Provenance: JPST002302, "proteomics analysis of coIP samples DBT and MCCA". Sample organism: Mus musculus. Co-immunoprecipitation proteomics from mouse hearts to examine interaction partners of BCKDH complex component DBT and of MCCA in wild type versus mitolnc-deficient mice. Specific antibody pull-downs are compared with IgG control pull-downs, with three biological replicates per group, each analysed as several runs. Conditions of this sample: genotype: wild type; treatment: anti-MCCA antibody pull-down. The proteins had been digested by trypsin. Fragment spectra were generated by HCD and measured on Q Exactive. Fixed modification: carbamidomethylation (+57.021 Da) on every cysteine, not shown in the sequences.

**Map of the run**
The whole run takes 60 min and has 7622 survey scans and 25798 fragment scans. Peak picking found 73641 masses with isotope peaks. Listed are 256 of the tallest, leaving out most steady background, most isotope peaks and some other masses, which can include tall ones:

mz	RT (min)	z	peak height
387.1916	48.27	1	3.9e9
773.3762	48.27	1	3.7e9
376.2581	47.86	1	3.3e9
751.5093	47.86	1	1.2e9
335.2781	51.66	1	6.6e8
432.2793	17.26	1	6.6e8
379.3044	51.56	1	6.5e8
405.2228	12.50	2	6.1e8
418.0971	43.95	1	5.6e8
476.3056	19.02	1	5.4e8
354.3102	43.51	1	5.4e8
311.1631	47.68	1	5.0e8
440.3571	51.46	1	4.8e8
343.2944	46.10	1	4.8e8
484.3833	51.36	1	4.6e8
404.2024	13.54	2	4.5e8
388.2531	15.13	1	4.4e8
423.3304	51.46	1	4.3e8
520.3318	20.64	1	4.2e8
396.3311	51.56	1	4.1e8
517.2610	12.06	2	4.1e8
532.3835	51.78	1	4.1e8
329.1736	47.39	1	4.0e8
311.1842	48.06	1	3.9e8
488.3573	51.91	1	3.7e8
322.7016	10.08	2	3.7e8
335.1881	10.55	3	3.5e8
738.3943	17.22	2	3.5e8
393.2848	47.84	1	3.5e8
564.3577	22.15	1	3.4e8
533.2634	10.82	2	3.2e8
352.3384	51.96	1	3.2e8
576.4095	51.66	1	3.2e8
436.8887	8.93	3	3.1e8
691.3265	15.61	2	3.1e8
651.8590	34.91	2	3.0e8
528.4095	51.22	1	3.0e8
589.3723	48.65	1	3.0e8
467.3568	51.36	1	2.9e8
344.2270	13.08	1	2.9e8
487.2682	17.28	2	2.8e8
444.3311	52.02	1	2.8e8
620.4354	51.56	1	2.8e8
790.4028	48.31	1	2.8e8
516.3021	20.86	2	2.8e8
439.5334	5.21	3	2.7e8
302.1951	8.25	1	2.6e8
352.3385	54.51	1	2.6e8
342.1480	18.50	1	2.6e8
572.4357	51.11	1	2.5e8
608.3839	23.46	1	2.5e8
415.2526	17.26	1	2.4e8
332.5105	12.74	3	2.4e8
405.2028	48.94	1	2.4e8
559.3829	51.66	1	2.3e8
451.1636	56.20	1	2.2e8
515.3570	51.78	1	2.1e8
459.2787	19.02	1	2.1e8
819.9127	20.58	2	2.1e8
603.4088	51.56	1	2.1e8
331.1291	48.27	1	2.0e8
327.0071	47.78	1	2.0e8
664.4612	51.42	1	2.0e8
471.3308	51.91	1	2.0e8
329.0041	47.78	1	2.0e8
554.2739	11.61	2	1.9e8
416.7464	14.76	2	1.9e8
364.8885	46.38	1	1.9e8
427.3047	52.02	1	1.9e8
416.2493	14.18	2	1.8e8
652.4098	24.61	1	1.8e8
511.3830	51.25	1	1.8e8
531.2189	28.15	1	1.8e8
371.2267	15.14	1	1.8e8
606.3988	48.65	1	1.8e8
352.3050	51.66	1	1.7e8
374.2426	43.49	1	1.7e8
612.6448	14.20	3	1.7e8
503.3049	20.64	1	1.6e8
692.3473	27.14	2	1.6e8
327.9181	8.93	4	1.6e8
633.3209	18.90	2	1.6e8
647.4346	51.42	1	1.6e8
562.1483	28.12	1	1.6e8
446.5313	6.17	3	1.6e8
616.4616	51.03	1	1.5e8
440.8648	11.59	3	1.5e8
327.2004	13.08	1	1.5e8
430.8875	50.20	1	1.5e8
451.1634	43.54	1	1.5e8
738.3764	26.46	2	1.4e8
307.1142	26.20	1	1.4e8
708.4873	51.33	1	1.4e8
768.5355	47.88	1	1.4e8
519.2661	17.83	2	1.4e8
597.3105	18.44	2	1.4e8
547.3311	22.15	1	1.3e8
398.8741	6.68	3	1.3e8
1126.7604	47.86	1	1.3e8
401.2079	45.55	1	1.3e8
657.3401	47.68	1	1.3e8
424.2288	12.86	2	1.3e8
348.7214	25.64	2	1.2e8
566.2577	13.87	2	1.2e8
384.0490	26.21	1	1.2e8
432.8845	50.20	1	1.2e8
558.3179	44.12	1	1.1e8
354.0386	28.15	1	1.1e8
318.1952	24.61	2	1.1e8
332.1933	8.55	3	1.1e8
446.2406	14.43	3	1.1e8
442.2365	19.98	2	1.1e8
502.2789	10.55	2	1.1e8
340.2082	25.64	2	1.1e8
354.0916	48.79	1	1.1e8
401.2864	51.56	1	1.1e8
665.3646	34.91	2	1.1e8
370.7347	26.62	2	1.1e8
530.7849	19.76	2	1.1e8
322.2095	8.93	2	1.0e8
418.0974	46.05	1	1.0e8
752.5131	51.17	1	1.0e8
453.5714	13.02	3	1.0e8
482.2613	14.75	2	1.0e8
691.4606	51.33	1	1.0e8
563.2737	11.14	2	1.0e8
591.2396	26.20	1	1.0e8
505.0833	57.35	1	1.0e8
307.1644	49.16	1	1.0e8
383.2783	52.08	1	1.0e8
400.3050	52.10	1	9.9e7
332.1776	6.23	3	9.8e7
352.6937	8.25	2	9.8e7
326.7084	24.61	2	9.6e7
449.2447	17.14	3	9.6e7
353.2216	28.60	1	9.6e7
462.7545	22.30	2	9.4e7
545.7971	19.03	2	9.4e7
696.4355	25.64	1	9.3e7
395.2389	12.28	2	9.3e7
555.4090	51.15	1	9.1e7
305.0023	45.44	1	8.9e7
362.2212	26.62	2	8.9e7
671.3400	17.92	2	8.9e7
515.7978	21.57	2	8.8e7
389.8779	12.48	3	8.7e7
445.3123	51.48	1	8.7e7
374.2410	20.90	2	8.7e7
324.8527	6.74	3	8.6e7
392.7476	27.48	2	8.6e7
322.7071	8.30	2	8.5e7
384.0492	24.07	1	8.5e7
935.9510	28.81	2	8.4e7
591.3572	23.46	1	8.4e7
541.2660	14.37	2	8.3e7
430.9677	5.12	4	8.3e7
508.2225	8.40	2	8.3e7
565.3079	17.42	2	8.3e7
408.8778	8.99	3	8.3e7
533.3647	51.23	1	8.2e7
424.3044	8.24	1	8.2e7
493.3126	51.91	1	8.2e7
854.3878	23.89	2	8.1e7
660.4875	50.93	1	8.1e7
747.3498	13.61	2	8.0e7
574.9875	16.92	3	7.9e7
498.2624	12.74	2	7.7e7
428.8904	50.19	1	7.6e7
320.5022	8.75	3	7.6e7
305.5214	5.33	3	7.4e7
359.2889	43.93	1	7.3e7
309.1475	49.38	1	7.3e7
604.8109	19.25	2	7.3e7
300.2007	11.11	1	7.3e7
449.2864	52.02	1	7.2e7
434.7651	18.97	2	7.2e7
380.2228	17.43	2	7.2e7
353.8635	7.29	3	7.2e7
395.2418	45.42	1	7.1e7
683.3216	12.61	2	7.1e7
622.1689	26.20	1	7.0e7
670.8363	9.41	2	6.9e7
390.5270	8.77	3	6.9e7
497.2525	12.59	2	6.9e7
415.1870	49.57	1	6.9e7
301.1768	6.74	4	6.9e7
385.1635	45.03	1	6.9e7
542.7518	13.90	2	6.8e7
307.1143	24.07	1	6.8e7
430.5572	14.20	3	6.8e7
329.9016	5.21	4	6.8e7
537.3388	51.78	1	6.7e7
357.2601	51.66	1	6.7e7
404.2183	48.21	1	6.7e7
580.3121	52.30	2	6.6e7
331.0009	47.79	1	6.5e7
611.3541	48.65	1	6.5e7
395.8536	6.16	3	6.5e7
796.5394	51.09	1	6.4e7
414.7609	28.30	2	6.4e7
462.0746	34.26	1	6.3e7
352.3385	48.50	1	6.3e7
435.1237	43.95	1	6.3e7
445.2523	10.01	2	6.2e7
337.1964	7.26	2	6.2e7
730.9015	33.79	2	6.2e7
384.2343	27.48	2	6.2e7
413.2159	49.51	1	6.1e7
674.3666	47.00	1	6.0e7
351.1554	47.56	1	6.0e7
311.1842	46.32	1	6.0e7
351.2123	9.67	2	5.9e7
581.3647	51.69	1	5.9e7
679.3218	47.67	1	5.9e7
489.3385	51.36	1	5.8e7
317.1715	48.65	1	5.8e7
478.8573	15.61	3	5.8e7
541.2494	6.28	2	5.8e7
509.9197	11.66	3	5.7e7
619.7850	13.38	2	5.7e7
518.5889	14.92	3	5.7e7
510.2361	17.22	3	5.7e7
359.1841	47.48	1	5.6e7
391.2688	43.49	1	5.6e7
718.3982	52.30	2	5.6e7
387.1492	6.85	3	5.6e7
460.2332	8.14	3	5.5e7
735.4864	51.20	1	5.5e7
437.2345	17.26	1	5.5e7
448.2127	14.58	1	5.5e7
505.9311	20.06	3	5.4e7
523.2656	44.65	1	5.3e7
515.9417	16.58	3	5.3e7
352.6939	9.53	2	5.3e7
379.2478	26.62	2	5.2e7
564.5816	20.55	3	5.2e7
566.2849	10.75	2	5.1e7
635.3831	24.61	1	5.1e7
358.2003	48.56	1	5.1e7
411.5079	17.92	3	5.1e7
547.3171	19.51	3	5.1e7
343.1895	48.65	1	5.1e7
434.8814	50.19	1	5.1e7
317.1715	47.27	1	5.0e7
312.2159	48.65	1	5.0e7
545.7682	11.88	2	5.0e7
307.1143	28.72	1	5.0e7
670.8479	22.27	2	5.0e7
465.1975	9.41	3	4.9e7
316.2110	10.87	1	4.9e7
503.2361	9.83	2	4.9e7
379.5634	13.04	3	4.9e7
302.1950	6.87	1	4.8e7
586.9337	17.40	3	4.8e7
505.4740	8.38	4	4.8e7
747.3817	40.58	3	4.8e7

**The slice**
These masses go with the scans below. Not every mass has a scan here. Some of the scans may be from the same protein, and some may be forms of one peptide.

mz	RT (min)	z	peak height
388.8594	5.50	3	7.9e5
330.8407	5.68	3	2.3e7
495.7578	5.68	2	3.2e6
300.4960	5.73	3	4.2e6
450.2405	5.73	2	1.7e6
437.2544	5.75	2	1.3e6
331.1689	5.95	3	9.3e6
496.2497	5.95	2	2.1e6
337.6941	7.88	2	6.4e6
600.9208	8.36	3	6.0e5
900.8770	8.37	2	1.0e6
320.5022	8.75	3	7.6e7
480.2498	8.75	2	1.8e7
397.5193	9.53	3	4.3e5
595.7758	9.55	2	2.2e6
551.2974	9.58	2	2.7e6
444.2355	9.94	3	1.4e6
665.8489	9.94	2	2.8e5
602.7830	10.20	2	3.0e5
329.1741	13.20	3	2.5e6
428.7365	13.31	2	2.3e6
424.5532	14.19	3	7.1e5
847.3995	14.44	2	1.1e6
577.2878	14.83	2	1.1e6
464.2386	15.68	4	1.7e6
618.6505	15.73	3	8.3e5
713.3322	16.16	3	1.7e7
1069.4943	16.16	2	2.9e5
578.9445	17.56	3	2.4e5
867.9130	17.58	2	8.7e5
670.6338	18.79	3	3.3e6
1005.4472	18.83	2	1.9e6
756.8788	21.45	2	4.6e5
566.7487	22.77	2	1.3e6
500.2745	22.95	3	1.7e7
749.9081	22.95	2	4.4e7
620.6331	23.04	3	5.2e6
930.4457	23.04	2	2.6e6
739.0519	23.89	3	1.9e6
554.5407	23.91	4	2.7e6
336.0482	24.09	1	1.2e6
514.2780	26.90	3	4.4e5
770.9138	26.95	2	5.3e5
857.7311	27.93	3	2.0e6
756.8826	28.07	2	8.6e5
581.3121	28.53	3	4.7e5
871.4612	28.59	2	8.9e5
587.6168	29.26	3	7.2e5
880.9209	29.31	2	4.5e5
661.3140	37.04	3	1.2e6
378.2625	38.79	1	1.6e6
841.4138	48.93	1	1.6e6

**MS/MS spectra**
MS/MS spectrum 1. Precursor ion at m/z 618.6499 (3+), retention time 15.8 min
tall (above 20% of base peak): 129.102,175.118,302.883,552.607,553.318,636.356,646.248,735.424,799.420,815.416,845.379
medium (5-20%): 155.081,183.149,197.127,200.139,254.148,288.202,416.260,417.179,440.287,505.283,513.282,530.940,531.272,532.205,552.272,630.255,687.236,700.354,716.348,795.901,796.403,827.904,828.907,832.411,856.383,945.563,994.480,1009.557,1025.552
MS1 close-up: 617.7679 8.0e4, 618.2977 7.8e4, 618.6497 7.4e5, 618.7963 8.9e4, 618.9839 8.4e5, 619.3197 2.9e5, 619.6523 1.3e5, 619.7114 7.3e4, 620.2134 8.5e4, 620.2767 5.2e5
ID: KAPGVM[Dioxidation]DNPLVM[Oxidation]HQLR
Confidence: 0.85
Close rivals: none in contention
From: Myosin-6 (Myh6, Q02566)
Labelled peaks: 175.118 y1, 200.139 b2, 254.148 internal-PGV, 288.202 y2, 416.260 y3, 417.179 internal-PGVM[Dioxidation], 505.283 y8 2+, 532.205 internal-PGVM[Dioxidation]D, 552.272 y14 3+, 552.607 y14 3+ iso1, 553.318 y4, 636.356 y5-CH4SO, 646.248 internal-PGVM[Dioxidation]DN, 700.354 y5, 735.424 y6-CH4SO, 795.901 y14-CH4SO 2+, 796.403 y14-CH4SO 2+ iso1, 799.420 y6, 827.904 y14 2+, 845.379 b8, 945.563 y8-CH4SO, 1009.557 y8

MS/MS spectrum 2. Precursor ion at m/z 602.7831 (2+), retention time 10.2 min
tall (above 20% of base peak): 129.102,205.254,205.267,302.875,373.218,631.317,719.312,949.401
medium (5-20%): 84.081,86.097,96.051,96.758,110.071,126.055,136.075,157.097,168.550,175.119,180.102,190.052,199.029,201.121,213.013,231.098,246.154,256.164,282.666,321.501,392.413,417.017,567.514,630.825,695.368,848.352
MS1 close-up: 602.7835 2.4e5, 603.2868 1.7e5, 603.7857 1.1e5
ID: none found

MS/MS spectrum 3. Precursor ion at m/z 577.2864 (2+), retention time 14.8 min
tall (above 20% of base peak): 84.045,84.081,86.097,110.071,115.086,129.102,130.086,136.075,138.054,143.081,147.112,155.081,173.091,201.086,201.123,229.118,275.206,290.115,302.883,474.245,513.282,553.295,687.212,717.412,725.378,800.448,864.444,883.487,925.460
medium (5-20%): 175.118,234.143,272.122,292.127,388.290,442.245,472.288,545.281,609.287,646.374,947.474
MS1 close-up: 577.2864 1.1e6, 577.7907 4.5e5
ID: AAM[Oxidation]M[Oxidation]AEELKK
Confidence: 0.90
Close rivals: none in contention
From: Myosin-6 (Myh6, Q02566) (or a close relative)
Labelled peaks: 84.045 immonium E-H2O, 84.081 immonium K-NH3, 86.097 immonium L/I, 115.086 a2, 129.102 y1-H2O, 130.086 y1-NH3, 143.081 b2, 147.112 y1, 275.206 y2, 290.115 b3, 388.290 y3, 545.281 p-CH4SO 2+, 646.374 y5, 717.412 y6, 800.448 y7-CH4SO, 864.444 y7

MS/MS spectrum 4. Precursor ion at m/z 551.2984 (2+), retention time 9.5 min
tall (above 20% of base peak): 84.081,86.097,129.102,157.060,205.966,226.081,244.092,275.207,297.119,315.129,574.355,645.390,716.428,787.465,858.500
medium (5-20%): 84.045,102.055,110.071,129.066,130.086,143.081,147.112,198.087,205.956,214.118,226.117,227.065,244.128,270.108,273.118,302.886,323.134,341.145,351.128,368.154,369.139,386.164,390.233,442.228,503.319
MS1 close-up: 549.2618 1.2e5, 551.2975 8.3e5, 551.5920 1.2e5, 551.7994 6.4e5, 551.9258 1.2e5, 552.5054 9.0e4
ID: [Acetyl]-SNAAAAALDKK
Confidence: 0.80
Close rivals: none in contention
From: Myosin-6 (Myh6, Q02566) (or a close relative), if the peptide is right
Labelled peaks: 84.081 immonium K-NH3, 86.097 immonium L/I, 102.055 a1, 129.102 y1-H2O, 130.086 y1-NH3, 143.081 internal-AA, 147.112 y1, 214.118 internal-AAA, 226.081 b2-H2O, 227.065 b2-NH3, 244.092 b2, 244.128 internal-DK, 275.207 y2, 297.119 b3-H2O, 315.129 b3, 368.154 b4-H2O, 369.139 b4-NH3, 386.164 b4, 390.233 y3, 503.319 y4, 574.355 y5, 645.390 y6, 716.428 y7, 787.465 y8, 858.500 y9

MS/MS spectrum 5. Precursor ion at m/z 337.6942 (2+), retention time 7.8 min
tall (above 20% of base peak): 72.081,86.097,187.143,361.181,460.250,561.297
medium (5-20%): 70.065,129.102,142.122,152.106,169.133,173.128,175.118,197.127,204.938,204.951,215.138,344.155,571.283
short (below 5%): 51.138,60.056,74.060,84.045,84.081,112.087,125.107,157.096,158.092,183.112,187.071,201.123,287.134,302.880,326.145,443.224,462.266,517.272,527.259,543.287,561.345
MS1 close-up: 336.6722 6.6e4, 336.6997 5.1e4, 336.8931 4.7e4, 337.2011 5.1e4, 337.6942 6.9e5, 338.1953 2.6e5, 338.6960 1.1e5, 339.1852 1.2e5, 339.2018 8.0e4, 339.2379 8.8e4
ID: not identified

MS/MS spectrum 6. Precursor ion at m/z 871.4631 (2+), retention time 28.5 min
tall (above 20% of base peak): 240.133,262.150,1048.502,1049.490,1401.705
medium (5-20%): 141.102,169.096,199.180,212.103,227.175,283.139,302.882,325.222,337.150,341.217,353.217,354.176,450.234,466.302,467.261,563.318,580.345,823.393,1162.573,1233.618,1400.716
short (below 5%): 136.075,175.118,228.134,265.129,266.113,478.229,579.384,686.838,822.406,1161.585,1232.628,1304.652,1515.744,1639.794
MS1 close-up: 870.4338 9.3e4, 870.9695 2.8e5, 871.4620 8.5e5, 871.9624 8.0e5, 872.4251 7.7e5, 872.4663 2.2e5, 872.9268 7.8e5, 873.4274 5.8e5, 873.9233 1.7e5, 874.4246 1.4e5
ID: ILNPAAIPEGQ[Deamidated]FIDSR
Confidence: 0.90
Close rivals: none in contention
From: Myosin-6 (Myh6, Q02566) (or a close relative)
Labelled peaks: 141.102 internal-PA-CO, 169.096 internal-PA, 175.118 y1, 199.180 a2, 212.103 internal-NP, 227.175 b2, 228.134 internal-LN, 240.133 internal-PAA, 262.150 y2, 283.139 internal-NPA, 341.217 b3, 353.217 internal-PAAI, 354.176 internal-NPAA, 563.318 b6-NH3, 580.345 b6, 823.393 y7, 1049.490 y9, 1162.573 y10, 1233.618 y11, 1304.652 y12, 1401.705 y13, 1515.744 y14

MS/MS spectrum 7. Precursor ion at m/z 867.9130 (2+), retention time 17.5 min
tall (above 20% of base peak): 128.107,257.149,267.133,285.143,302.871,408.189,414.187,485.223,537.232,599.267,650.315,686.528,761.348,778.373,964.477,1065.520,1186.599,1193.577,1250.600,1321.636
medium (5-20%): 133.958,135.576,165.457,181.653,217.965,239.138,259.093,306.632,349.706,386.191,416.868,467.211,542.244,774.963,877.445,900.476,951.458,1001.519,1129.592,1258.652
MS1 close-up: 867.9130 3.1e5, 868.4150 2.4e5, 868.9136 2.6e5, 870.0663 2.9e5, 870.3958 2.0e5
ID: [Acetyl]-LEEAGGATSVQIEM[Oxidation]NK
Confidence: 0.85
Close rivals: none in contention
From: Myosin-6 (Myh6, Q02566) (or a close relative)
Labelled peaks: 128.107 a1, 257.149 a2, 259.093 internal-EE, 267.133 b2-H2O, 285.143 b2, 386.191 a3, 408.189 y3, 414.187 b3, 467.211 b4-H2O, 485.223 b4, 537.232 y4, 542.244 b5, 599.267 b6, 650.315 y5, 761.348 y6-NH3, 778.373 y6, 877.445 y7, 900.476 y8-CH4SO, 964.477 y8, 1001.519 y9-CH4SO, 1065.520 y9, 1186.599 y12-CH4SO, 1193.577 y11, 1250.600 y12, 1321.636 y13

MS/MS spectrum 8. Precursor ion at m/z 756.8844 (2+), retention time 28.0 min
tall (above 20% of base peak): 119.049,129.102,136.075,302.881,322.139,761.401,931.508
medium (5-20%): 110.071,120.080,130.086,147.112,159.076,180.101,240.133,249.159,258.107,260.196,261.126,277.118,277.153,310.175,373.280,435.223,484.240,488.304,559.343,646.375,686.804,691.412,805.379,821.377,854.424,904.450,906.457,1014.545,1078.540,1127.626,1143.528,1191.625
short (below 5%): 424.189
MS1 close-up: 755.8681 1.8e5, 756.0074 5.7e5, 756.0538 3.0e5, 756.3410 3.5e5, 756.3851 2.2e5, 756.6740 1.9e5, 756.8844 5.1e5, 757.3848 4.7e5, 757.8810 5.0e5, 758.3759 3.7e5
ID: SAYLM[Oxidation]GLN[Deamidated]SADLLK
Confidence: 0.99
Close rivals: none in contention
From: Myosin-6 (Myh6, Q02566) (or a close relative)
Labelled peaks: 129.102 y1-H2O, 130.086 y1-NH3, 136.075 immonium Y, 147.112 y1, 159.076 b2, 249.159 internal-YL-CO, 260.196 y2, 261.126 internal-LM[Oxidation], 277.153 internal-YL, 322.139 b3, 373.280 y3, 424.189 internal-YLM[Oxidation], 435.223 b4, 488.304 y4, 559.343 y5, 646.375 y6, 761.401 y7, 931.508 y9, 1014.545 y10-CH4SO, 1078.540 y10, 1127.626 y11-CH4SO, 1191.625 y11

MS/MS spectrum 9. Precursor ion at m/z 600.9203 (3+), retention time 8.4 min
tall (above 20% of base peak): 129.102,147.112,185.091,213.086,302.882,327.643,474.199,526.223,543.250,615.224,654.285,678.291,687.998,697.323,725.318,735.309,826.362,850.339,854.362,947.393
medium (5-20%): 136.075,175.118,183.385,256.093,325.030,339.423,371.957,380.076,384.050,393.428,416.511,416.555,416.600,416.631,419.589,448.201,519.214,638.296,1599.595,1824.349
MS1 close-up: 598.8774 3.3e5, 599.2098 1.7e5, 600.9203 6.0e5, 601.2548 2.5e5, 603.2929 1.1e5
ID: [Gln->pyro-Glu]-QREEQAEPDGTEDADK
Confidence: 0.99
Close rivals: none in contention
From: Myosin-6 (Myh6, Q02566)
Labelled peaks: 129.102 y1-H2O, 147.112 y1, 185.091 internal-PD-CO, 213.086 internal-PD, 327.643 b5 2+, 448.201 y4, 474.199 y9 2+, 526.223 b4, 543.250 internal-REEQ, 615.224 internal-PDGTED, 654.285 b5, 678.291 y6, 697.323 a6, 725.318 b6, 735.309 y7, 826.362 a7, 850.339 y8, 854.362 b7, 947.393 y9

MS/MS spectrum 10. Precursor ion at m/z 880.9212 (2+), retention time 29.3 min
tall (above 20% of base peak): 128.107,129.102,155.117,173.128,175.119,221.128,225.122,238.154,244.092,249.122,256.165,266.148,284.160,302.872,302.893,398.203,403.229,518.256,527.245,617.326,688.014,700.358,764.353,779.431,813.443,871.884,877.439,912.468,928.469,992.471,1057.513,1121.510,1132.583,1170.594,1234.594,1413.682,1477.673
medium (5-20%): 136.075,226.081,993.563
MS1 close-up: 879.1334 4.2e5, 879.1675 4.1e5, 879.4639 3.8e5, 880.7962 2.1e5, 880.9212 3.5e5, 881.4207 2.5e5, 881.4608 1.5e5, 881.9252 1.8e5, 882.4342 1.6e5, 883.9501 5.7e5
ID: [Acetyl]-LQNEIEDLM[Oxidation]VDVER
Confidence: 0.85
Close rivals: none in contention
From: Myosin-6 (Myh6, Q02566) (or a close relative)
Labelled peaks: 128.107 a1, 175.119 y1, 226.081 internal-NE-H2O, 244.092 internal-NE, 256.165 a2, 266.148 b2-H2O, 284.160 b2, 398.203 b3, 403.229 y3, 518.256 y4, 527.245 b4, 617.326 y5, 700.358 y6-CH4SO, 764.353 y6, 813.443 y7-CH4SO, 877.439 y7, 928.469 y8-CH4SO, 992.471 y8, 1057.513 y9-CH4SO, 1121.510 y9, 1170.594 y10-CH4SO, 1234.594 y10, 1413.682 y12-CH4SO, 1477.673 y12

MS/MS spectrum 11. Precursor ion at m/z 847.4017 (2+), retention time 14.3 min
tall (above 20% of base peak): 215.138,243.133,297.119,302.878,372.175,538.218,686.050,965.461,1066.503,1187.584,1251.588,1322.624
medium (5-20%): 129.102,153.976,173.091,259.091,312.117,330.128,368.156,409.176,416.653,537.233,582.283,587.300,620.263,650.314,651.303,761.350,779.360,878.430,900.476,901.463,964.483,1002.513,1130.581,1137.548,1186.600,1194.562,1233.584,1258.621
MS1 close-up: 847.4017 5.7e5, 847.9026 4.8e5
ID: LEEAGGATSVQIEM[Oxidation]N[Deamidated]K
Confidence: 0.95
Close rivals: none in contention
From: Myosin-6 (Myh6, Q02566) (or a close relative)
Labelled peaks: 129.102 y1-H2O, 173.091 internal-AT, 215.138 a2, 243.133 b2, 259.091 internal-EE, 312.117 internal-EEA-H2O, 330.128 internal-EEA, 372.175 b3, 409.176 y3, 538.218 y4, 587.300 y5-CH4SO, 651.303 y5, 761.350 y6-H2O, 779.360 y6, 878.430 y7, 901.463 y8-CH4SO, 965.461 y8, 1002.513 y9-CH4SO, 1066.503 y9, 1137.548 y10, 1187.584 y12-CH4SO, 1194.562 y11, 1233.584 y12-H2O, 1251.588 y12, 1258.621 y13-CH4SO, 1322.624 y13

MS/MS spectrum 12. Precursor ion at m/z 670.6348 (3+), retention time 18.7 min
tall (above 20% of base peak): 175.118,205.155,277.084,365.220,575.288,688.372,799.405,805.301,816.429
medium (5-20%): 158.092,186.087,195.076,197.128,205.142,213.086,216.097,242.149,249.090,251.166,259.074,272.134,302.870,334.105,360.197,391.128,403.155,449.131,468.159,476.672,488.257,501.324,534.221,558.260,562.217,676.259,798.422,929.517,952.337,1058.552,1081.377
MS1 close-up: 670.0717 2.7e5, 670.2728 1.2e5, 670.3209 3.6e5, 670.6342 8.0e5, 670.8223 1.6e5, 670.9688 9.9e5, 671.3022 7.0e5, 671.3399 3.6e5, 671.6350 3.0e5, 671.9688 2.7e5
ID: M[Oxidation]EGDLNEM[Oxidation]EIQLSQANR
Confidence: 0.99
Close rivals: none in contention
From: Myosin-6 (Myh6, Q02566)
Labelled peaks: 158.092 y1-NH3, 175.118 y1, 186.087 internal-AN, 213.086 b2-CH4SO, 216.097 internal-SQ, 242.149 internal-IQ, 249.090 a2, 259.074 b2-H2O, 272.134 y2-NH3, 277.084 b2, 334.105 b3, 360.197 y3, 391.128 internal-NEM[Oxidation], 449.131 b4, 488.257 y4, 534.221 a5, 558.260 y5-NH3, 562.217 b5, 575.288 y5, 676.259 b6, 688.372 y6, 798.422 y7-H2O, 799.405 y7-NH3, 805.301 b7, 816.429 y7, 929.517 y8, 952.337 b8, 1058.552 y9, 1081.377 b9

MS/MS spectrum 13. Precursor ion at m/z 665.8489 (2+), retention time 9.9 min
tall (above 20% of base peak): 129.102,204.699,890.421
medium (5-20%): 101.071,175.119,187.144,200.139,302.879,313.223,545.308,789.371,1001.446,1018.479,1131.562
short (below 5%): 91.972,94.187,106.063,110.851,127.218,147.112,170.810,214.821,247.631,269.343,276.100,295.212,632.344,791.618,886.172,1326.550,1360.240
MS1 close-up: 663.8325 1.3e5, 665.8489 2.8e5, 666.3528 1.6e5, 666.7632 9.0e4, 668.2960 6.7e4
ID: AKLQTEN[Deamidated]GELAR
Confidence: 0.95
Close rivals: none in contention
From: Myosin-6 (Myh6, Q02566)
Labelled peaks: 101.071 immonium Q, 175.119 y1, 200.139 b2, 295.212 b3-H2O, 313.223 b3, 545.308 y5, 789.371 y7, 890.421 y8, 1001.446 y9-NH3, 1018.479 y9, 1131.562 y10

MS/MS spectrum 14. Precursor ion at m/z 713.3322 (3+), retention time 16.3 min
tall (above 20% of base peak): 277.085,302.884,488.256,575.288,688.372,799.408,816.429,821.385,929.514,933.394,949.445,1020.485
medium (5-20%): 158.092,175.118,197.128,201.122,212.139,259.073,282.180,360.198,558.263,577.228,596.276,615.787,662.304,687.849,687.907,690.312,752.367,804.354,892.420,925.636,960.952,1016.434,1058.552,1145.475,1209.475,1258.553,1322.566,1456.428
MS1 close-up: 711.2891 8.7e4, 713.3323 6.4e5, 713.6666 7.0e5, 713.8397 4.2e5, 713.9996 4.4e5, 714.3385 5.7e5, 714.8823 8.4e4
Against scan 12, this peptide measures about 128.09 Da heavier. Recurring here: scan 12's y1, y3, y4, y5, y6, y7, y8 and y9. Shifted by that mass: scan 12's b4 to 577.228 (b5 here), b5 to 690.312 (b6 here), b6 to 804.354 (b7 here), b7 to 933.394 (b8 here), b9 to 1209.475 (b10 here).
ID: KM[Oxidation]EGDLNEM[Oxidation]EIQLSQANR
Confidence: 0.99
Close rivals: none in contention
From: Myosin-6 (Myh6, Q02566)
Labelled peaks: 158.092 y1-NH3, 175.118 y1, 201.122 internal-LS, 212.139 b2-CH4SO, 259.073 internal-M[Oxidation]E-H2O, 277.085 internal-M[Oxidation]E, 360.198 y3, 488.256 y4, 558.263 y5-NH3, 575.288 y5, 577.228 b5, 688.372 y6, 690.312 b6, 799.408 y7-NH3, 804.354 b7, 816.429 y7, 929.514 y8, 933.394 b8, 1016.434 b9-CH4SO, 1058.552 y9, 1145.475 b10-CH4SO, 1209.475 b10, 1258.553 b11-CH4SO, 1322.566 b11

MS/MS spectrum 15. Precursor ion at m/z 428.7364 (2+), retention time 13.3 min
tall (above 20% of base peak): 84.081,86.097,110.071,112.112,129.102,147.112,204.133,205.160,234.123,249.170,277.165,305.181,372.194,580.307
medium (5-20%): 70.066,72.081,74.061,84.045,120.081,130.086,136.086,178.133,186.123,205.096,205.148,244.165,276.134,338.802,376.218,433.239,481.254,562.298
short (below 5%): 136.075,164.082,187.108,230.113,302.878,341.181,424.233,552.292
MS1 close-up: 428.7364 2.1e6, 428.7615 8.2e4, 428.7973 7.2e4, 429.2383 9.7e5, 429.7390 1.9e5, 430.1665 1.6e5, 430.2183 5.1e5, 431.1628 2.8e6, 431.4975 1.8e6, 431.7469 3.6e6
ID: [Delta:H(2)C(2)]-IHFGATGK
Confidence: 0.75
Close rivals: none in contention
From: Myosin-6 (Myh6, Q02566) (or a close relative), if the peptide is right
Labelled peaks: 74.061 immonium T, 84.081 immonium K-NH3, 86.097 immonium L/I, 110.071 immonium H, 112.112 a1, 120.081 immonium F, 129.102 y1-H2O, 130.086 y1-NH3, 147.112 y1, 186.123 y2-H2O, 187.108 y2-NH3, 204.133 y2, 205.096 internal-FG, 230.113 internal-GAT, 249.170 a2, 276.134 internal-FGA, 277.165 b2, 305.181 y3, 376.218 y4, 424.233 b3, 433.239 y5, 481.254 b4, 552.292 b5, 562.298 y6-H2O, 580.307 y6

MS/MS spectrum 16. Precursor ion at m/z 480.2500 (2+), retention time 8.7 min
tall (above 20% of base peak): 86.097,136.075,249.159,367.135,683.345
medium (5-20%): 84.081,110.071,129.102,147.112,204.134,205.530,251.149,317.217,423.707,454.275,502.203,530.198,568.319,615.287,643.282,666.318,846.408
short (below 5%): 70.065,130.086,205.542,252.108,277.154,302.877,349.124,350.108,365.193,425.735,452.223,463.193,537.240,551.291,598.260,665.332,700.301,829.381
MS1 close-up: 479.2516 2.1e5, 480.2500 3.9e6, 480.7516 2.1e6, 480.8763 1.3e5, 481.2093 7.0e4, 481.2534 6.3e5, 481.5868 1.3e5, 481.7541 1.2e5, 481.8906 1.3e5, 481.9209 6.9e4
ID: LYDNHLGK
Confidence: 0.99
Close rivals: none in contention
From: Myosin-6 (Myh6, Q02566) (or a close relative)
Labelled peaks: 84.081 immonium K-NH3, 86.097 immonium L/I, 110.071 immonium H, 129.102 y1-H2O, 130.086 y1-NH3, 136.075 immonium Y, 147.112 y1, 204.134 y2, 249.159 a2, 251.149 internal-HL, 252.108 internal-NH, 277.154 b2, 317.217 y3, 365.193 internal-NHL, 367.135 internal-DNH, 423.707 y7 2+, 454.275 y4, 530.198 internal-YDNH, 551.291 y5-NH3, 568.319 y5, 615.287 a5, 643.282 b5, 665.332 y6-H2O, 666.318 y6-NH3, 683.345 y6, 829.381 y7-NH3, 846.408 y7

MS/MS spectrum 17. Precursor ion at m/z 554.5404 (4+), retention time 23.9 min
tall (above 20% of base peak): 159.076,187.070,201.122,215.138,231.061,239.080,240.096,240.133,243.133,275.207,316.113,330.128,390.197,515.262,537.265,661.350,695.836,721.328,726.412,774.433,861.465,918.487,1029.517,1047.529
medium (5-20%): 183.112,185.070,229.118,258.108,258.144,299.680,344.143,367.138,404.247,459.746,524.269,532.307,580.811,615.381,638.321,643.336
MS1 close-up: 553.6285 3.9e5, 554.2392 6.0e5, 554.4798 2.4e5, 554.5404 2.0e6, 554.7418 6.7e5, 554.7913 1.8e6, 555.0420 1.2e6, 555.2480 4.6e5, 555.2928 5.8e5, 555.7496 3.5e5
ID: VKLEQQVDDLEGSLEQEKK
Confidence: 0.99
Close rivals: none in contention
From: Myosin-6 (Myh6, Q02566) (or a close relative)
Labelled peaks: 159.076 internal-EG-CO, 183.112 internal-SL-H2O, 187.070 internal-EG, 201.122 internal-SL, 215.138 internal-LE-CO, 229.118 internal-DL, 231.061 internal-DD, 240.096 internal-EQ-H2O, 243.133 internal-LE, 258.108 internal-EQ, 258.144 y4-NH3 2+, 275.207 y2, 299.680 b5 2+, 330.128 internal-VDD, 344.143 internal-DDL, 404.247 y3, 459.746 y8 2+, 515.262 y9-H2O 2+, 524.269 y9 2+, 532.307 y4, 580.811 y10 2+, 638.321 y11 2+, 643.336 y5-H2O, 661.350 y5, 695.836 y12 2+, 726.412 b6, 774.433 y6, 861.465 y7, 918.487 y8, 1029.517 y9-H2O, 1047.529 y9

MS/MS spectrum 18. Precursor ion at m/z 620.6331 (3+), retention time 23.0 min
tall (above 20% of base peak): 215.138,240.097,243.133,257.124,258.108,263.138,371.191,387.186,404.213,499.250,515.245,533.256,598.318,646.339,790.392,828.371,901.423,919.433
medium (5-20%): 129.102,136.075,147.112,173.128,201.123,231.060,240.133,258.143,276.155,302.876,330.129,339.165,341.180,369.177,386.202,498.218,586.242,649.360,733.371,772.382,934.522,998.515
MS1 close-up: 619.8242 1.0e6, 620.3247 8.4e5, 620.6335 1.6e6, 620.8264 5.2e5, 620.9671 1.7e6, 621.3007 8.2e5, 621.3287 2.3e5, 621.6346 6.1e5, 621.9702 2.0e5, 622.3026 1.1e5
ID: LEQQVDDLEGSLEQEK
Confidence: 0.99
Close rivals: none in contention
From: Myosin-6 (Myh6, Q02566) (or a close relative)
Labelled peaks: 129.102 y1-H2O, 147.112 y1, 173.128 internal-SL-CO, 201.123 internal-SL, 215.138 a2, 231.060 internal-DD, 240.097 internal-EQ-H2O, 243.133 b2, 257.124 internal-QQ, 258.108 internal-EQ, 258.143 y2-H2O, 276.155 y2, 330.129 internal-VDD, 371.191 b3, 386.202 y3-H2O, 387.186 y3-NH3, 404.213 y3, 499.250 b4, 515.245 y4-H2O, 533.256 y4, 598.318 b5, 646.339 y5, 733.371 y6, 772.382 y7-H2O, 790.392 y7, 828.371 b7, 901.423 y8-H2O, 919.433 y8

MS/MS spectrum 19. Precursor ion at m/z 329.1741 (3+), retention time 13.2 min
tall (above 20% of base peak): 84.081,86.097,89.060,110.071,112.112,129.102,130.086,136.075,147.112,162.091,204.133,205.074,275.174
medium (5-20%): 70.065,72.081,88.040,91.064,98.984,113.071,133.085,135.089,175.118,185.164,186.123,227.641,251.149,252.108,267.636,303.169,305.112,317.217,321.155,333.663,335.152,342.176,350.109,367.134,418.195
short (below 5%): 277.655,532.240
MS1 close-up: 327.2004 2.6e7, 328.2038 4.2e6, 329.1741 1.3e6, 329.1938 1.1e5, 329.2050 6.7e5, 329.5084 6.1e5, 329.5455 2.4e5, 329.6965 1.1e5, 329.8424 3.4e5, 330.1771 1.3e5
Relative to scan 16, this peptide measures about 26.02 Da heavier. Shared peaks include that scan's y1, y2 and y3. Shifted by that mass: that scan's b2 to 303.169.
ID: [Delta:H(2)C(2)]-LYDNHLGK
Confidence: 0.90
Close rivals: none in contention
From: Myosin-6 (Myh6, Q02566) (or a close relative)
Labelled peaks: 84.081 immonium K-NH3, 86.097 immonium L/I, 88.040 immonium D, 110.071 immonium H, 112.112 a1, 129.102 y1-H2O, 130.086 y1-NH3, 136.075 immonium Y, 147.112 y1, 186.123 y2-H2O, 204.133 y2, 227.641 y4 2+, 251.149 internal-HL, 252.108 internal-NH, 275.174 a2, 303.169 b2, 317.217 y3, 333.663 y6-NH3 2+, 335.152 b5 2+, 342.176 y6 2+, 367.134 internal-DNH, 418.195 b3, 532.240 b4

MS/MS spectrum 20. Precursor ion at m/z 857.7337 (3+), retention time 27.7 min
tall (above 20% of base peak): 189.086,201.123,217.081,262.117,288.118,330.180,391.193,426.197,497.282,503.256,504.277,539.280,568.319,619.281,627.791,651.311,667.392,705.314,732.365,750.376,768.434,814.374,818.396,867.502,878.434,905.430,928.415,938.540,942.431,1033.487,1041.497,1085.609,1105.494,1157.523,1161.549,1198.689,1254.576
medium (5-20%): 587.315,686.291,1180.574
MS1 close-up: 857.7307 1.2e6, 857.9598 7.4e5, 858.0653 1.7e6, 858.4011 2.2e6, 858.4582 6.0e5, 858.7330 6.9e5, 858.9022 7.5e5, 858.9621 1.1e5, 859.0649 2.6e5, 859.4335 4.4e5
ID: SEAPPHIFSISDNAYQYM[Oxidation]LTDR
Confidence: 0.90
Close rivals: none in contention
From: Myosin-6 (Myh6, Q02566) (or a close relative)
Labelled peaks: 189.086 a2, 217.081 b2, 288.118 b3, 391.193 y3, 504.277 y4, 587.315 y5-CH4SO, 619.281 b6, 651.311 y5, 732.365 b7, 750.376 y6-CH4SO, 814.374 y6, 878.434 y7-CH4SO, 942.431 y7, 1041.497 y8-CH4SO, 1105.494 y8

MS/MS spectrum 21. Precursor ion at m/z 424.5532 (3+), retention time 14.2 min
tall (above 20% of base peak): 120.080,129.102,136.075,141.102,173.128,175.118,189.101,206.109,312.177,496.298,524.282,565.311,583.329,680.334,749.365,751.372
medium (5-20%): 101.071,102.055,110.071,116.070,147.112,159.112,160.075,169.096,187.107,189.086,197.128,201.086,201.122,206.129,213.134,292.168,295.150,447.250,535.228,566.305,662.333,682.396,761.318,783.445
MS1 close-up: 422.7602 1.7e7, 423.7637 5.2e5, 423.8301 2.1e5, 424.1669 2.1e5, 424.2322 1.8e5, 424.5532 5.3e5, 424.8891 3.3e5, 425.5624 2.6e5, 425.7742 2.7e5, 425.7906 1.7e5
ID: GSS[Dehydrated]FQTVSALHR
Confidence: 0.35
Close rivals: GS[Dehydrated]SFQTVSALHR (confidence 0.35); GSSFQT[Dehydrated]VSALHR (confidence 0.10)
These differ only in where the modification sits.
From: Myosin-6 (Myh6, Q02566) (or a close relative), if the peptide is right
Labelled peaks (top candidate): 101.071 immonium Q, 110.071 immonium H, 120.080 immonium F, 159.112 internal-VS-CO, 169.096 internal-VS-H2O, 173.128 internal-TV-CO, 175.118 y1, 187.107 internal-VS, 201.122 internal-TV, 213.134 y3 2+, 292.168 y5 2+, 295.150 y2-NH3, 312.177 y2, 447.250 y8-H2O 2+, 496.298 y4, 566.305 y5-NH3, 583.329 y5, 682.396 y6, 783.445 y7

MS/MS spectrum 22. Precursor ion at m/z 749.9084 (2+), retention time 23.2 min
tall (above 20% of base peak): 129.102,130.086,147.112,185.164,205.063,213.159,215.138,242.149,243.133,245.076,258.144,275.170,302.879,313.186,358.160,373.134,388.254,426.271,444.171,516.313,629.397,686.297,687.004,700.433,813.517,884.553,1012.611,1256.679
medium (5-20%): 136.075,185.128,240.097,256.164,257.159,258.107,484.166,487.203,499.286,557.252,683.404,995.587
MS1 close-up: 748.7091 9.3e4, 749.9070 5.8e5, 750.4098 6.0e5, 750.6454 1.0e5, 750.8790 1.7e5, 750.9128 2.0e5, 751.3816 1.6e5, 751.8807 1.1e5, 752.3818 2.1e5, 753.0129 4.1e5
ID: IEDEQALALQLQK
Confidence: 0.99
Close rivals: none in contention
From: Myosin-6 (Myh6, Q02566)
Labelled peaks: 129.102 y1-H2O, 130.086 y1-NH3, 147.112 y1, 185.128 internal-AL, 215.138 a2, 240.097 internal-EQ-H2O, 242.149 internal-LQ, 243.133 b2, 245.076 internal-ED, 256.164 internal-ALA, 257.159 y2-H2O, 258.107 internal-EQ, 258.144 y2-NH3, 275.170 y2, 313.186 internal-QAL, 358.160 b3, 373.134 internal-DEQ, 388.254 y3, 426.271 internal-LALQ, 444.171 internal-DEQA, 487.203 b4, 499.286 y4-NH3, 516.313 y4, 629.397 y5, 683.404 y6-NH3, 686.297 b6, 700.433 y6, 813.517 y7, 884.553 y8, 995.587 y9-NH3, 1012.611 y9, 1256.679 y11

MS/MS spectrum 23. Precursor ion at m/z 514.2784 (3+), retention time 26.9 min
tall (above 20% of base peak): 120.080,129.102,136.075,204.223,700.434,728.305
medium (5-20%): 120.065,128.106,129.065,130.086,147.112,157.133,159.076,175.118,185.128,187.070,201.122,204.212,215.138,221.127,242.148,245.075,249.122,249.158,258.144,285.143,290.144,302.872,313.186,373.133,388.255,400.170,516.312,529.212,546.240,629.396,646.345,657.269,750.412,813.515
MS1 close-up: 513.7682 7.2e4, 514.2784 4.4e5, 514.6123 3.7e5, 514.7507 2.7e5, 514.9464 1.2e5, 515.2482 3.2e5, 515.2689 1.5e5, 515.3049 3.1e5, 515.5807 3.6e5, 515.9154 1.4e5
Against scan 22, the neutral mass is about 42.01 Da heavier. Recurring here: scan 22's y1, y3, y4, y5, y6 and y7. Moved by the same mass: scan 22's b2 to 285.143, b3 to 400.170, b4 to 529.212, b6 to 728.305.
ID: [Acetyl]-IEDEQALALQLQK
Confidence: 0.90
Close rivals: none in contention
From: Myosin-6 (Myh6, Q02566)
Labelled peaks: 128.106 a1, 129.102 y1-H2O, 130.086 y1-NH3, 147.112 y1, 258.144 y2-NH3, 285.143 b2, 313.186 internal-QAL, 373.133 internal-DEQ, 388.255 y3, 400.170 b3, 516.312 y4, 529.212 b4, 629.396 y5, 657.269 b5, 700.434 y6, 728.305 b6, 813.515 y7

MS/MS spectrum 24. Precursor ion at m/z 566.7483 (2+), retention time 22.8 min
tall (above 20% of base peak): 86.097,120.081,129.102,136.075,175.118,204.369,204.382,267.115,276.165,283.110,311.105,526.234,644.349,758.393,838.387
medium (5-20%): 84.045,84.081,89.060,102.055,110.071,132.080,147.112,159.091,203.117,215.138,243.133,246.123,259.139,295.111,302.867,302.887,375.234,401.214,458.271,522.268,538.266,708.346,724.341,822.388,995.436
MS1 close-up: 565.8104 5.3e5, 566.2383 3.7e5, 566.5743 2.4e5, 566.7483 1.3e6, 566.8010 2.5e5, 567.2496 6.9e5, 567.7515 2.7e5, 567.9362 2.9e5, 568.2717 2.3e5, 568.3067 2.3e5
ID: M[Dioxidation]FNWM[Oxidation]VTR
Confidence: 0.90
Close rivals: none in contention
From: Myosin-6 (Myh6, Q02566) (or a close relative)
Labelled peaks: 120.081 immonium F, 159.091 immonium W, 175.118 y1, 259.139 y2-NH3, 276.165 y2, 283.110 a2, 311.105 b2, 375.234 y3, 458.271 y4-CH4SO, 522.268 y4, 644.349 y5-CH4SO, 708.346 y5, 758.393 y6-CH4SO, 822.388 y6

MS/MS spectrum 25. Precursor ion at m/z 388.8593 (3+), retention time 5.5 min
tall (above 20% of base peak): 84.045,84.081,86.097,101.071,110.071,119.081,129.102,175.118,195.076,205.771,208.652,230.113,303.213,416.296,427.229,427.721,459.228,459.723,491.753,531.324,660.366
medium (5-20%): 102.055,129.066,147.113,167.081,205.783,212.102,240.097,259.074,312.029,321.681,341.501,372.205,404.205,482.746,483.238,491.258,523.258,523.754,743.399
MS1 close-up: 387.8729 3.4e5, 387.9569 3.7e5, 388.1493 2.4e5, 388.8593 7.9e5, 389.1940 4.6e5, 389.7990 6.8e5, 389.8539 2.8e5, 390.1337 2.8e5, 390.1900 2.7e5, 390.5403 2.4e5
ID: TQQM[Oxidation]EDLKR
Confidence: 0.99
Close rivals: none in contention
From: Myosin-6 (Myh6, Q02566)
Labelled peaks: 84.045 immonium E-H2O, 84.081 immonium K-NH3, 86.097 immonium L/I, 101.071 immonium Q, 102.055 immonium E, 175.118 y1, 208.652 y3 2+, 212.102 b2-H2O, 230.113 b2, 303.213 y2, 321.681 y5-H2O 2+, 372.205 y6-CH4SO 2+, 404.205 y6 2+, 416.296 y3, 459.228 y7-H2O 2+, 459.723 y7-NH3 2+, 523.258 y8-H2O 2+, 523.754 y8-NH3 2+, 531.324 y4, 660.366 y5, 743.399 y6-CH4SO

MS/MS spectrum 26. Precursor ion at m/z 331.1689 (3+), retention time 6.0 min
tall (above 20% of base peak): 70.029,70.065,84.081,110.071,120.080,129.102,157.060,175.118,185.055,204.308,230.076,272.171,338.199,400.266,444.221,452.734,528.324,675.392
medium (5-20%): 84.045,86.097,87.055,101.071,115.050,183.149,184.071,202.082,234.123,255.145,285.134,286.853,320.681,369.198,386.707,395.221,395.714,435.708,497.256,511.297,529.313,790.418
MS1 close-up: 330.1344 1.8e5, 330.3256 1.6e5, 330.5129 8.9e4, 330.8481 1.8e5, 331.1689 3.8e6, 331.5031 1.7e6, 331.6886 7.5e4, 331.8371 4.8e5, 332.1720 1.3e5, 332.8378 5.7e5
ID: SNN[Deamidated]FQKPR
Confidence: 0.99
Close rivals: none in contention
From: Myosin-6 (Myh6, Q02566) (or a close relative)
Labelled peaks: 70.065 immonium P, 84.045 immonium Q-NH3, 84.081 immonium K-NH3, 87.055 immonium N, 101.071 immonium Q, 120.080 immonium F, 175.118 y1, 184.071 b2-H2O, 185.055 b2-NH3, 202.082 b2, 230.076 internal-NN[Deamidated], 255.145 y2-NH3, 272.171 y2, 338.199 y5 2+, 395.714 y6 2+, 400.266 y3, 444.221 y7-NH3 2+, 452.734 y7 2+, 511.297 y4-NH3, 528.324 y4, 675.392 y5, 790.418 y6

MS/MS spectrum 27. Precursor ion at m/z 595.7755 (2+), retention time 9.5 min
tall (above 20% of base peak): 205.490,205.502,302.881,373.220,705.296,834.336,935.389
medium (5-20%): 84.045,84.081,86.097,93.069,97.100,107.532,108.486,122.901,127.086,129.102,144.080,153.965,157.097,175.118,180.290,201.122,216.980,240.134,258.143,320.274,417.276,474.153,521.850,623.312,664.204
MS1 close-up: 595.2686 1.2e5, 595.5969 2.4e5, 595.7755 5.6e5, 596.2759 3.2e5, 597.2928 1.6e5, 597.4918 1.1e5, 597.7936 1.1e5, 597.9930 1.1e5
ID: VGVTEGCDPTR
Confidence: 0.99
Close rivals: none in contention
From: Filamin-C (Flnc, Q8VHX6)
Labelled peaks: 84.045 immonium E-H2O, 129.102 a2, 157.097 b2, 175.118 y1, 240.134 internal-GVT-H2O, 258.143 internal-GVT, 373.220 y3, 705.296 y6, 834.336 y7, 935.389 y8

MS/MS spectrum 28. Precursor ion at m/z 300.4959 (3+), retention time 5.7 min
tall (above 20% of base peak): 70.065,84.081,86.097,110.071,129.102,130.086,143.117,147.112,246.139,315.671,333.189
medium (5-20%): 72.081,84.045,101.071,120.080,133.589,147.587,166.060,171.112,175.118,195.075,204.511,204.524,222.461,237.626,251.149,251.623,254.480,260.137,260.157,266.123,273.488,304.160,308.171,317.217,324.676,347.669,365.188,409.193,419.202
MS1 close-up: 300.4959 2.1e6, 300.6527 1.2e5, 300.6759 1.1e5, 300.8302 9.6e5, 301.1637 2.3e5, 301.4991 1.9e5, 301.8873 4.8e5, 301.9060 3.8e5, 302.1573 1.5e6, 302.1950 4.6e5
ID: GLHQM[Oxidation]GIK
Confidence: 0.98
Close rivals: none in contention
From: Filamin-C (Flnc, Q8VHX6)
Labelled peaks: 84.045 immonium Q-NH3, 84.081 immonium K-NH3, 86.097 immonium L/I, 101.071 immonium Q, 110.071 immonium H, 129.102 y1-H2O, 130.086 y1-NH3, 143.117 a2, 147.112 y1, 171.112 b2, 251.149 internal-LH, 266.123 internal-HQ, 308.171 b3, 317.217 y3, 333.189 y6-CH4SO 2+, 365.188 y6 2+, 419.202 b4-NH3

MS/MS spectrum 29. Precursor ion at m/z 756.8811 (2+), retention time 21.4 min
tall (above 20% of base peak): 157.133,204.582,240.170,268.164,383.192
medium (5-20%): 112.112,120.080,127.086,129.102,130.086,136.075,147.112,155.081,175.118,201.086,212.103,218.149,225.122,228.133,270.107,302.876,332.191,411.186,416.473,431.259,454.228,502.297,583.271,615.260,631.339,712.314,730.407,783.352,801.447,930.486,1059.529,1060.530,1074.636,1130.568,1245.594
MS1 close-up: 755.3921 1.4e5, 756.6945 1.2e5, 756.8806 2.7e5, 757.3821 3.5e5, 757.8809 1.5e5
ID: [Delta:H(2)C(2)]-LQDAEEAVEAVNAK
Confidence: 0.90
Close rivals: none in contention
From: Myosin-6 (Myh6, Q02566) (or a close relative)
Labelled peaks: 112.112 a1, 129.102 y1-H2O, 130.086 y1-NH3, 147.112 y1, 201.086 internal-AE, 218.149 y2, 240.170 a2, 268.164 b2, 332.191 y3, 383.192 b3, 431.259 y4, 454.228 b4, 502.297 y5, 583.271 b5, 631.339 y6, 712.314 b6, 730.407 y7, 783.352 b7, 801.447 y8, 930.486 y9, 1059.529 y10, 1060.530 y10 iso1, 1130.568 y11, 1245.594 y12

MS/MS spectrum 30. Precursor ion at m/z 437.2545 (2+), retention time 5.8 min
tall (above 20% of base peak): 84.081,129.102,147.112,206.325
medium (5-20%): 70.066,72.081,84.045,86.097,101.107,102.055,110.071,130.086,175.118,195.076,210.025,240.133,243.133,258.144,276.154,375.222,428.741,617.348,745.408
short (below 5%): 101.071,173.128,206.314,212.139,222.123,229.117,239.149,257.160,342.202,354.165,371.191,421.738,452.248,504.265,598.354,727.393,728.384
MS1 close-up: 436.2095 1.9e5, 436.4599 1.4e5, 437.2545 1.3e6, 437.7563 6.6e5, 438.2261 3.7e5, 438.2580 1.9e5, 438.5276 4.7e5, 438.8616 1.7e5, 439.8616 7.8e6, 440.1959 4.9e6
ID: KQLEVEK
Confidence: 0.99
Close rivals: none in contention
From: Myosin-6 (Myh6, Q02566)
Labelled peaks: 72.081 immonium V, 84.045 immonium E-H2O, 84.081 immonium K-NH3, 86.097 immonium L/I, 101.071 immonium Q, 101.107 a1, 102.055 immonium E, 129.102 y1-H2O, 130.086 y1-NH3, 147.112 y1, 239.149 b2-H2O, 240.133 b2-NH3, 257.160 b2, 258.144 y2-H2O, 276.154 y2, 342.202 internal-LEV, 371.191 internal-QLE, 375.222 y3, 428.741 p-NH3 2+, 504.265 y4, 598.354 b5, 617.348 y5, 727.393 b6, 728.384 y6-NH3, 745.408 y6

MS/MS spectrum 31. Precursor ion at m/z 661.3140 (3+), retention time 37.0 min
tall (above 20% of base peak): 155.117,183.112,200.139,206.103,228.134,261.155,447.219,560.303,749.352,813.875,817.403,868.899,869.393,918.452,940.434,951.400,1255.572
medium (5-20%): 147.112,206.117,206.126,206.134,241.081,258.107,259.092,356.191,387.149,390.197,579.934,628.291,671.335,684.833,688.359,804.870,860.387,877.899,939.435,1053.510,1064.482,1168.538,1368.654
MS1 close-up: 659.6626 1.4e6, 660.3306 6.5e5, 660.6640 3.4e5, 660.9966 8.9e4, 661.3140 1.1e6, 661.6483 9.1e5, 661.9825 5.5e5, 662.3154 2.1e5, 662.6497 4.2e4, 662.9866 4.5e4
ID: NLQEEISDLTEQLGEGGK with a sodium ion in place of a proton (+21.982 Da) (unlocalised)
Confidence: 0.90
Close rivals: none in contention
From: Myosin-6 (Myh6, Q02566)
Labelled peaks: 147.112 y1, 200.139 a2, 228.134 b2, 241.081 internal-EE-H2O, 258.107 internal-QE, 259.092 internal-EE, 261.155 y3, 356.191 b3, 387.149 internal-QEE, 390.197 y4, 447.219 y5, 560.303 y6, 628.291 y12 2+, 671.335 y7-NH3, 684.833 y13 2+, 688.359 y7, 749.352 y14 2+, 804.870 y15-H2O 2+, 813.875 y15 2+, 817.403 y8, 868.899 y16-H2O 2+, 869.393 y16-NH3 2+, 877.899 y16 2+, 918.452 y9, 951.400 b8, 1064.482 b9, 1168.538 y11, 1255.572 y12, 1368.654 y13

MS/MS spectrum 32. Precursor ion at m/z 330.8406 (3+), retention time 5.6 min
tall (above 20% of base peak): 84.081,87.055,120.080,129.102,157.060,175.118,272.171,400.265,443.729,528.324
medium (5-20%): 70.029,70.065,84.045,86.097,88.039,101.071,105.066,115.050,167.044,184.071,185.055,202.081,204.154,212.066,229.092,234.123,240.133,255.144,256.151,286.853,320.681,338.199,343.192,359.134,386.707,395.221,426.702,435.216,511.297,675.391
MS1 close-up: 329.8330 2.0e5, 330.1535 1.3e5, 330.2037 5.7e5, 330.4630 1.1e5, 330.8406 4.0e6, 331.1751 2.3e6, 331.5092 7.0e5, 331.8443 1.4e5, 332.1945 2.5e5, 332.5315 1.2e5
Against scan 26, the neutral mass is about 0.98 Da lighter. The peaks in common include that scan's b2, y1, y2, y3, y4, y5 and y5 2+. Shifted by that mass, divided by the ion's charge: that scan's y6 2+ to 395.221.
ID: SNNFQKPR
Confidence: 0.99
Close rivals: none in contention
From: Myosin-6 (Myh6, Q02566) (or a close relative)
Labelled peaks: 70.065 immonium P, 84.045 immonium Q-NH3, 84.081 immonium K-NH3, 87.055 immonium N, 101.071 immonium Q, 120.080 immonium F, 175.118 y1, 184.071 b2-H2O, 185.055 b2-NH3, 202.081 b2, 229.092 internal-NN, 255.144 y2-NH3, 256.151 y4-NH3 2+, 272.171 y2, 338.199 y5 2+, 386.707 y6-NH3 2+, 395.221 y6 2+, 400.265 y3, 443.729 y7-NH3 2+, 511.297 y4-NH3, 528.324 y4, 675.391 y5

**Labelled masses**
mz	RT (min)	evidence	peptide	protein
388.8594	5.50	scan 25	TQQM[Oxidation]EDLKR	Myh6
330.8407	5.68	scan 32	SNNFQKPR	Myh6 (or a close relative)
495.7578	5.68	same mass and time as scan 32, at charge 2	SNNFQKPR	Myh6 (or a close relative)
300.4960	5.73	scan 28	GLHQM[Oxidation]GIK	Flnc
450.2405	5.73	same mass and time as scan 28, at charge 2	GLHQM[Oxidation]GIK	Flnc
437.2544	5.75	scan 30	KQLEVEK	Myh6
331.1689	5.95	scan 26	SNN[Deamidated]FQKPR	Myh6 (or a close relative)
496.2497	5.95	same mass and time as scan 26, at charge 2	SNN[Deamidated]FQKPR	Myh6 (or a close relative)
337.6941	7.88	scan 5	unknown	-
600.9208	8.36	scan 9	[Gln->pyro-Glu]-QREEQAEPDGTEDADK	Myh6
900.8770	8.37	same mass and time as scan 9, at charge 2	[Gln->pyro-Glu]-QREEQAEPDGTEDADK	Myh6
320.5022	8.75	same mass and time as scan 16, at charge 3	LYDNHLGK	Myh6 (or a close relative)
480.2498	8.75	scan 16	LYDNHLGK	Myh6 (or a close relative)
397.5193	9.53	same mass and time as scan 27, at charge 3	VGVTEGCDPTR	Flnc
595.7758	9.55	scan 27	VGVTEGCDPTR	Flnc
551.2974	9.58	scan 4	[Acetyl]-SNAAAAALDKK (uncertain)	Myh6 (or a close relative), if the peptide is right
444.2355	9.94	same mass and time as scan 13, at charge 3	AKLQTEN[Deamidated]GELAR	Myh6
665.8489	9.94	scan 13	AKLQTEN[Deamidated]GELAR	Myh6
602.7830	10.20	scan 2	unknown	-
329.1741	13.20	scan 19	[Delta:H(2)C(2)]-LYDNHLGK	Myh6 (or a close relative)
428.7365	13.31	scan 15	[Delta:H(2)C(2)]-IHFGATGK (uncertain)	Myh6 (or a close relative), if the peptide is right
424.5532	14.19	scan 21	GSS[Dehydrated]FQTVSALHR (only a guess)	Myh6 (or a close relative), if the peptide is right
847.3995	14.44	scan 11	LEEAGGATSVQIEM[Oxidation]N[Deamidated]K	Myh6 (or a close relative)
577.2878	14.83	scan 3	AAM[Oxidation]M[Oxidation]AEELKK	Myh6 (or a close relative)
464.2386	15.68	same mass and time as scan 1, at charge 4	KAPGVM[Dioxidation]DNPLVM[Oxidation]HQLR	Myh6
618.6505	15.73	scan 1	KAPGVM[Dioxidation]DNPLVM[Oxidation]HQLR	Myh6
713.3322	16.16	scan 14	KM[Oxidation]EGDLNEM[Oxidation]EIQLSQANR	Myh6
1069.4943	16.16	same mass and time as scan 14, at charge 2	KM[Oxidation]EGDLNEM[Oxidation]EIQLSQANR	Myh6
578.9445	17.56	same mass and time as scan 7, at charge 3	[Acetyl]-LEEAGGATSVQIEM[Oxidation]NK	Myh6 (or a close relative)
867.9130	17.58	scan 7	[Acetyl]-LEEAGGATSVQIEM[Oxidation]NK	Myh6 (or a close relative)
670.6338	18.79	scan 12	M[Oxidation]EGDLNEM[Oxidation]EIQLSQANR	Myh6
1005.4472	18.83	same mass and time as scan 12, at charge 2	M[Oxidation]EGDLNEM[Oxidation]EIQLSQANR	Myh6
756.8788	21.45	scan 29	[Delta:H(2)C(2)]-LQDAEEAVEAVNAK	Myh6 (or a close relative)
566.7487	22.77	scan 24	M[Dioxidation]FNWM[Oxidation]VTR	Myh6 (or a close relative)
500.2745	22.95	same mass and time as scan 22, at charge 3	IEDEQALALQLQK	Myh6
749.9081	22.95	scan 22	IEDEQALALQLQK	Myh6
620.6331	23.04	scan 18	LEQQVDDLEGSLEQEK	Myh6 (or a close relative)
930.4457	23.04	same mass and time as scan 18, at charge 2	LEQQVDDLEGSLEQEK	Myh6 (or a close relative)
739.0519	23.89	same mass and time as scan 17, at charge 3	VKLEQQVDDLEGSLEQEKK	Myh6 (or a close relative)
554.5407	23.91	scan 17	VKLEQQVDDLEGSLEQEKK	Myh6 (or a close relative)
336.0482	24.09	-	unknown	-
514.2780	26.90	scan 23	[Acetyl]-IEDEQALALQLQK	Myh6
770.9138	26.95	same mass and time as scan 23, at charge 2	[Acetyl]-IEDEQALALQLQK	Myh6
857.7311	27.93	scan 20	SEAPPHIFSISDNAYQYM[Oxidation]LTDR	Myh6 (or a close relative)
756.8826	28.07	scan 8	SAYLM[Oxidation]GLN[Deamidated]SADLLK	Myh6 (or a close relative)
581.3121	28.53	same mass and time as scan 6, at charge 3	ILNPAAIPEGQ[Deamidated]FIDSR	Myh6 (or a close relative)
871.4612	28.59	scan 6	ILNPAAIPEGQ[Deamidated]FIDSR	Myh6 (or a close relative)
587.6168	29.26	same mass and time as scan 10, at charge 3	[Acetyl]-LQNEIEDLM[Oxidation]VDVER	Myh6 (or a close relative)
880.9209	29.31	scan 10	[Acetyl]-LQNEIEDLM[Oxidation]VDVER	Myh6 (or a close relative)
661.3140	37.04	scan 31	NLQEEISDLTEQLGEGGK + a sodium ion in place of a proton (+21.982 Da) (site open)	Myh6
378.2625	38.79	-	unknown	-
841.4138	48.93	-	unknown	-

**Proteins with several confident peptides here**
- Scans 1, 3, 6, 7, 8, 9, 10, 11, 12, 13, 14, 16, 17, 18, 19, 20, 22, 23, 24, 25, 26, 29, 30, 31 and 32: 21 peptides of Myosin-6 (Myh6, Q02566). These scans cover residues 148-169, 369-398, 436-443, 553-568, 681-696, 726-741, 1027-1045, 1096-1108, 1152-1167, 1280-1291, 1311-1319, 1399-1412, 1423-1436, 1506-1523, 1533-1539, 1619-1636 and 1764-1773 of its 1938 residues. 12 of the peptides could also come from a close relative. Scans 4, 15 and 21 may belong here too.
- Scans 27 and 28: 2 peptides of Filamin-C (Flnc, Q8VHX6). These scans cover residues 1343-1353 and 1833-1840 of its 2726 residues.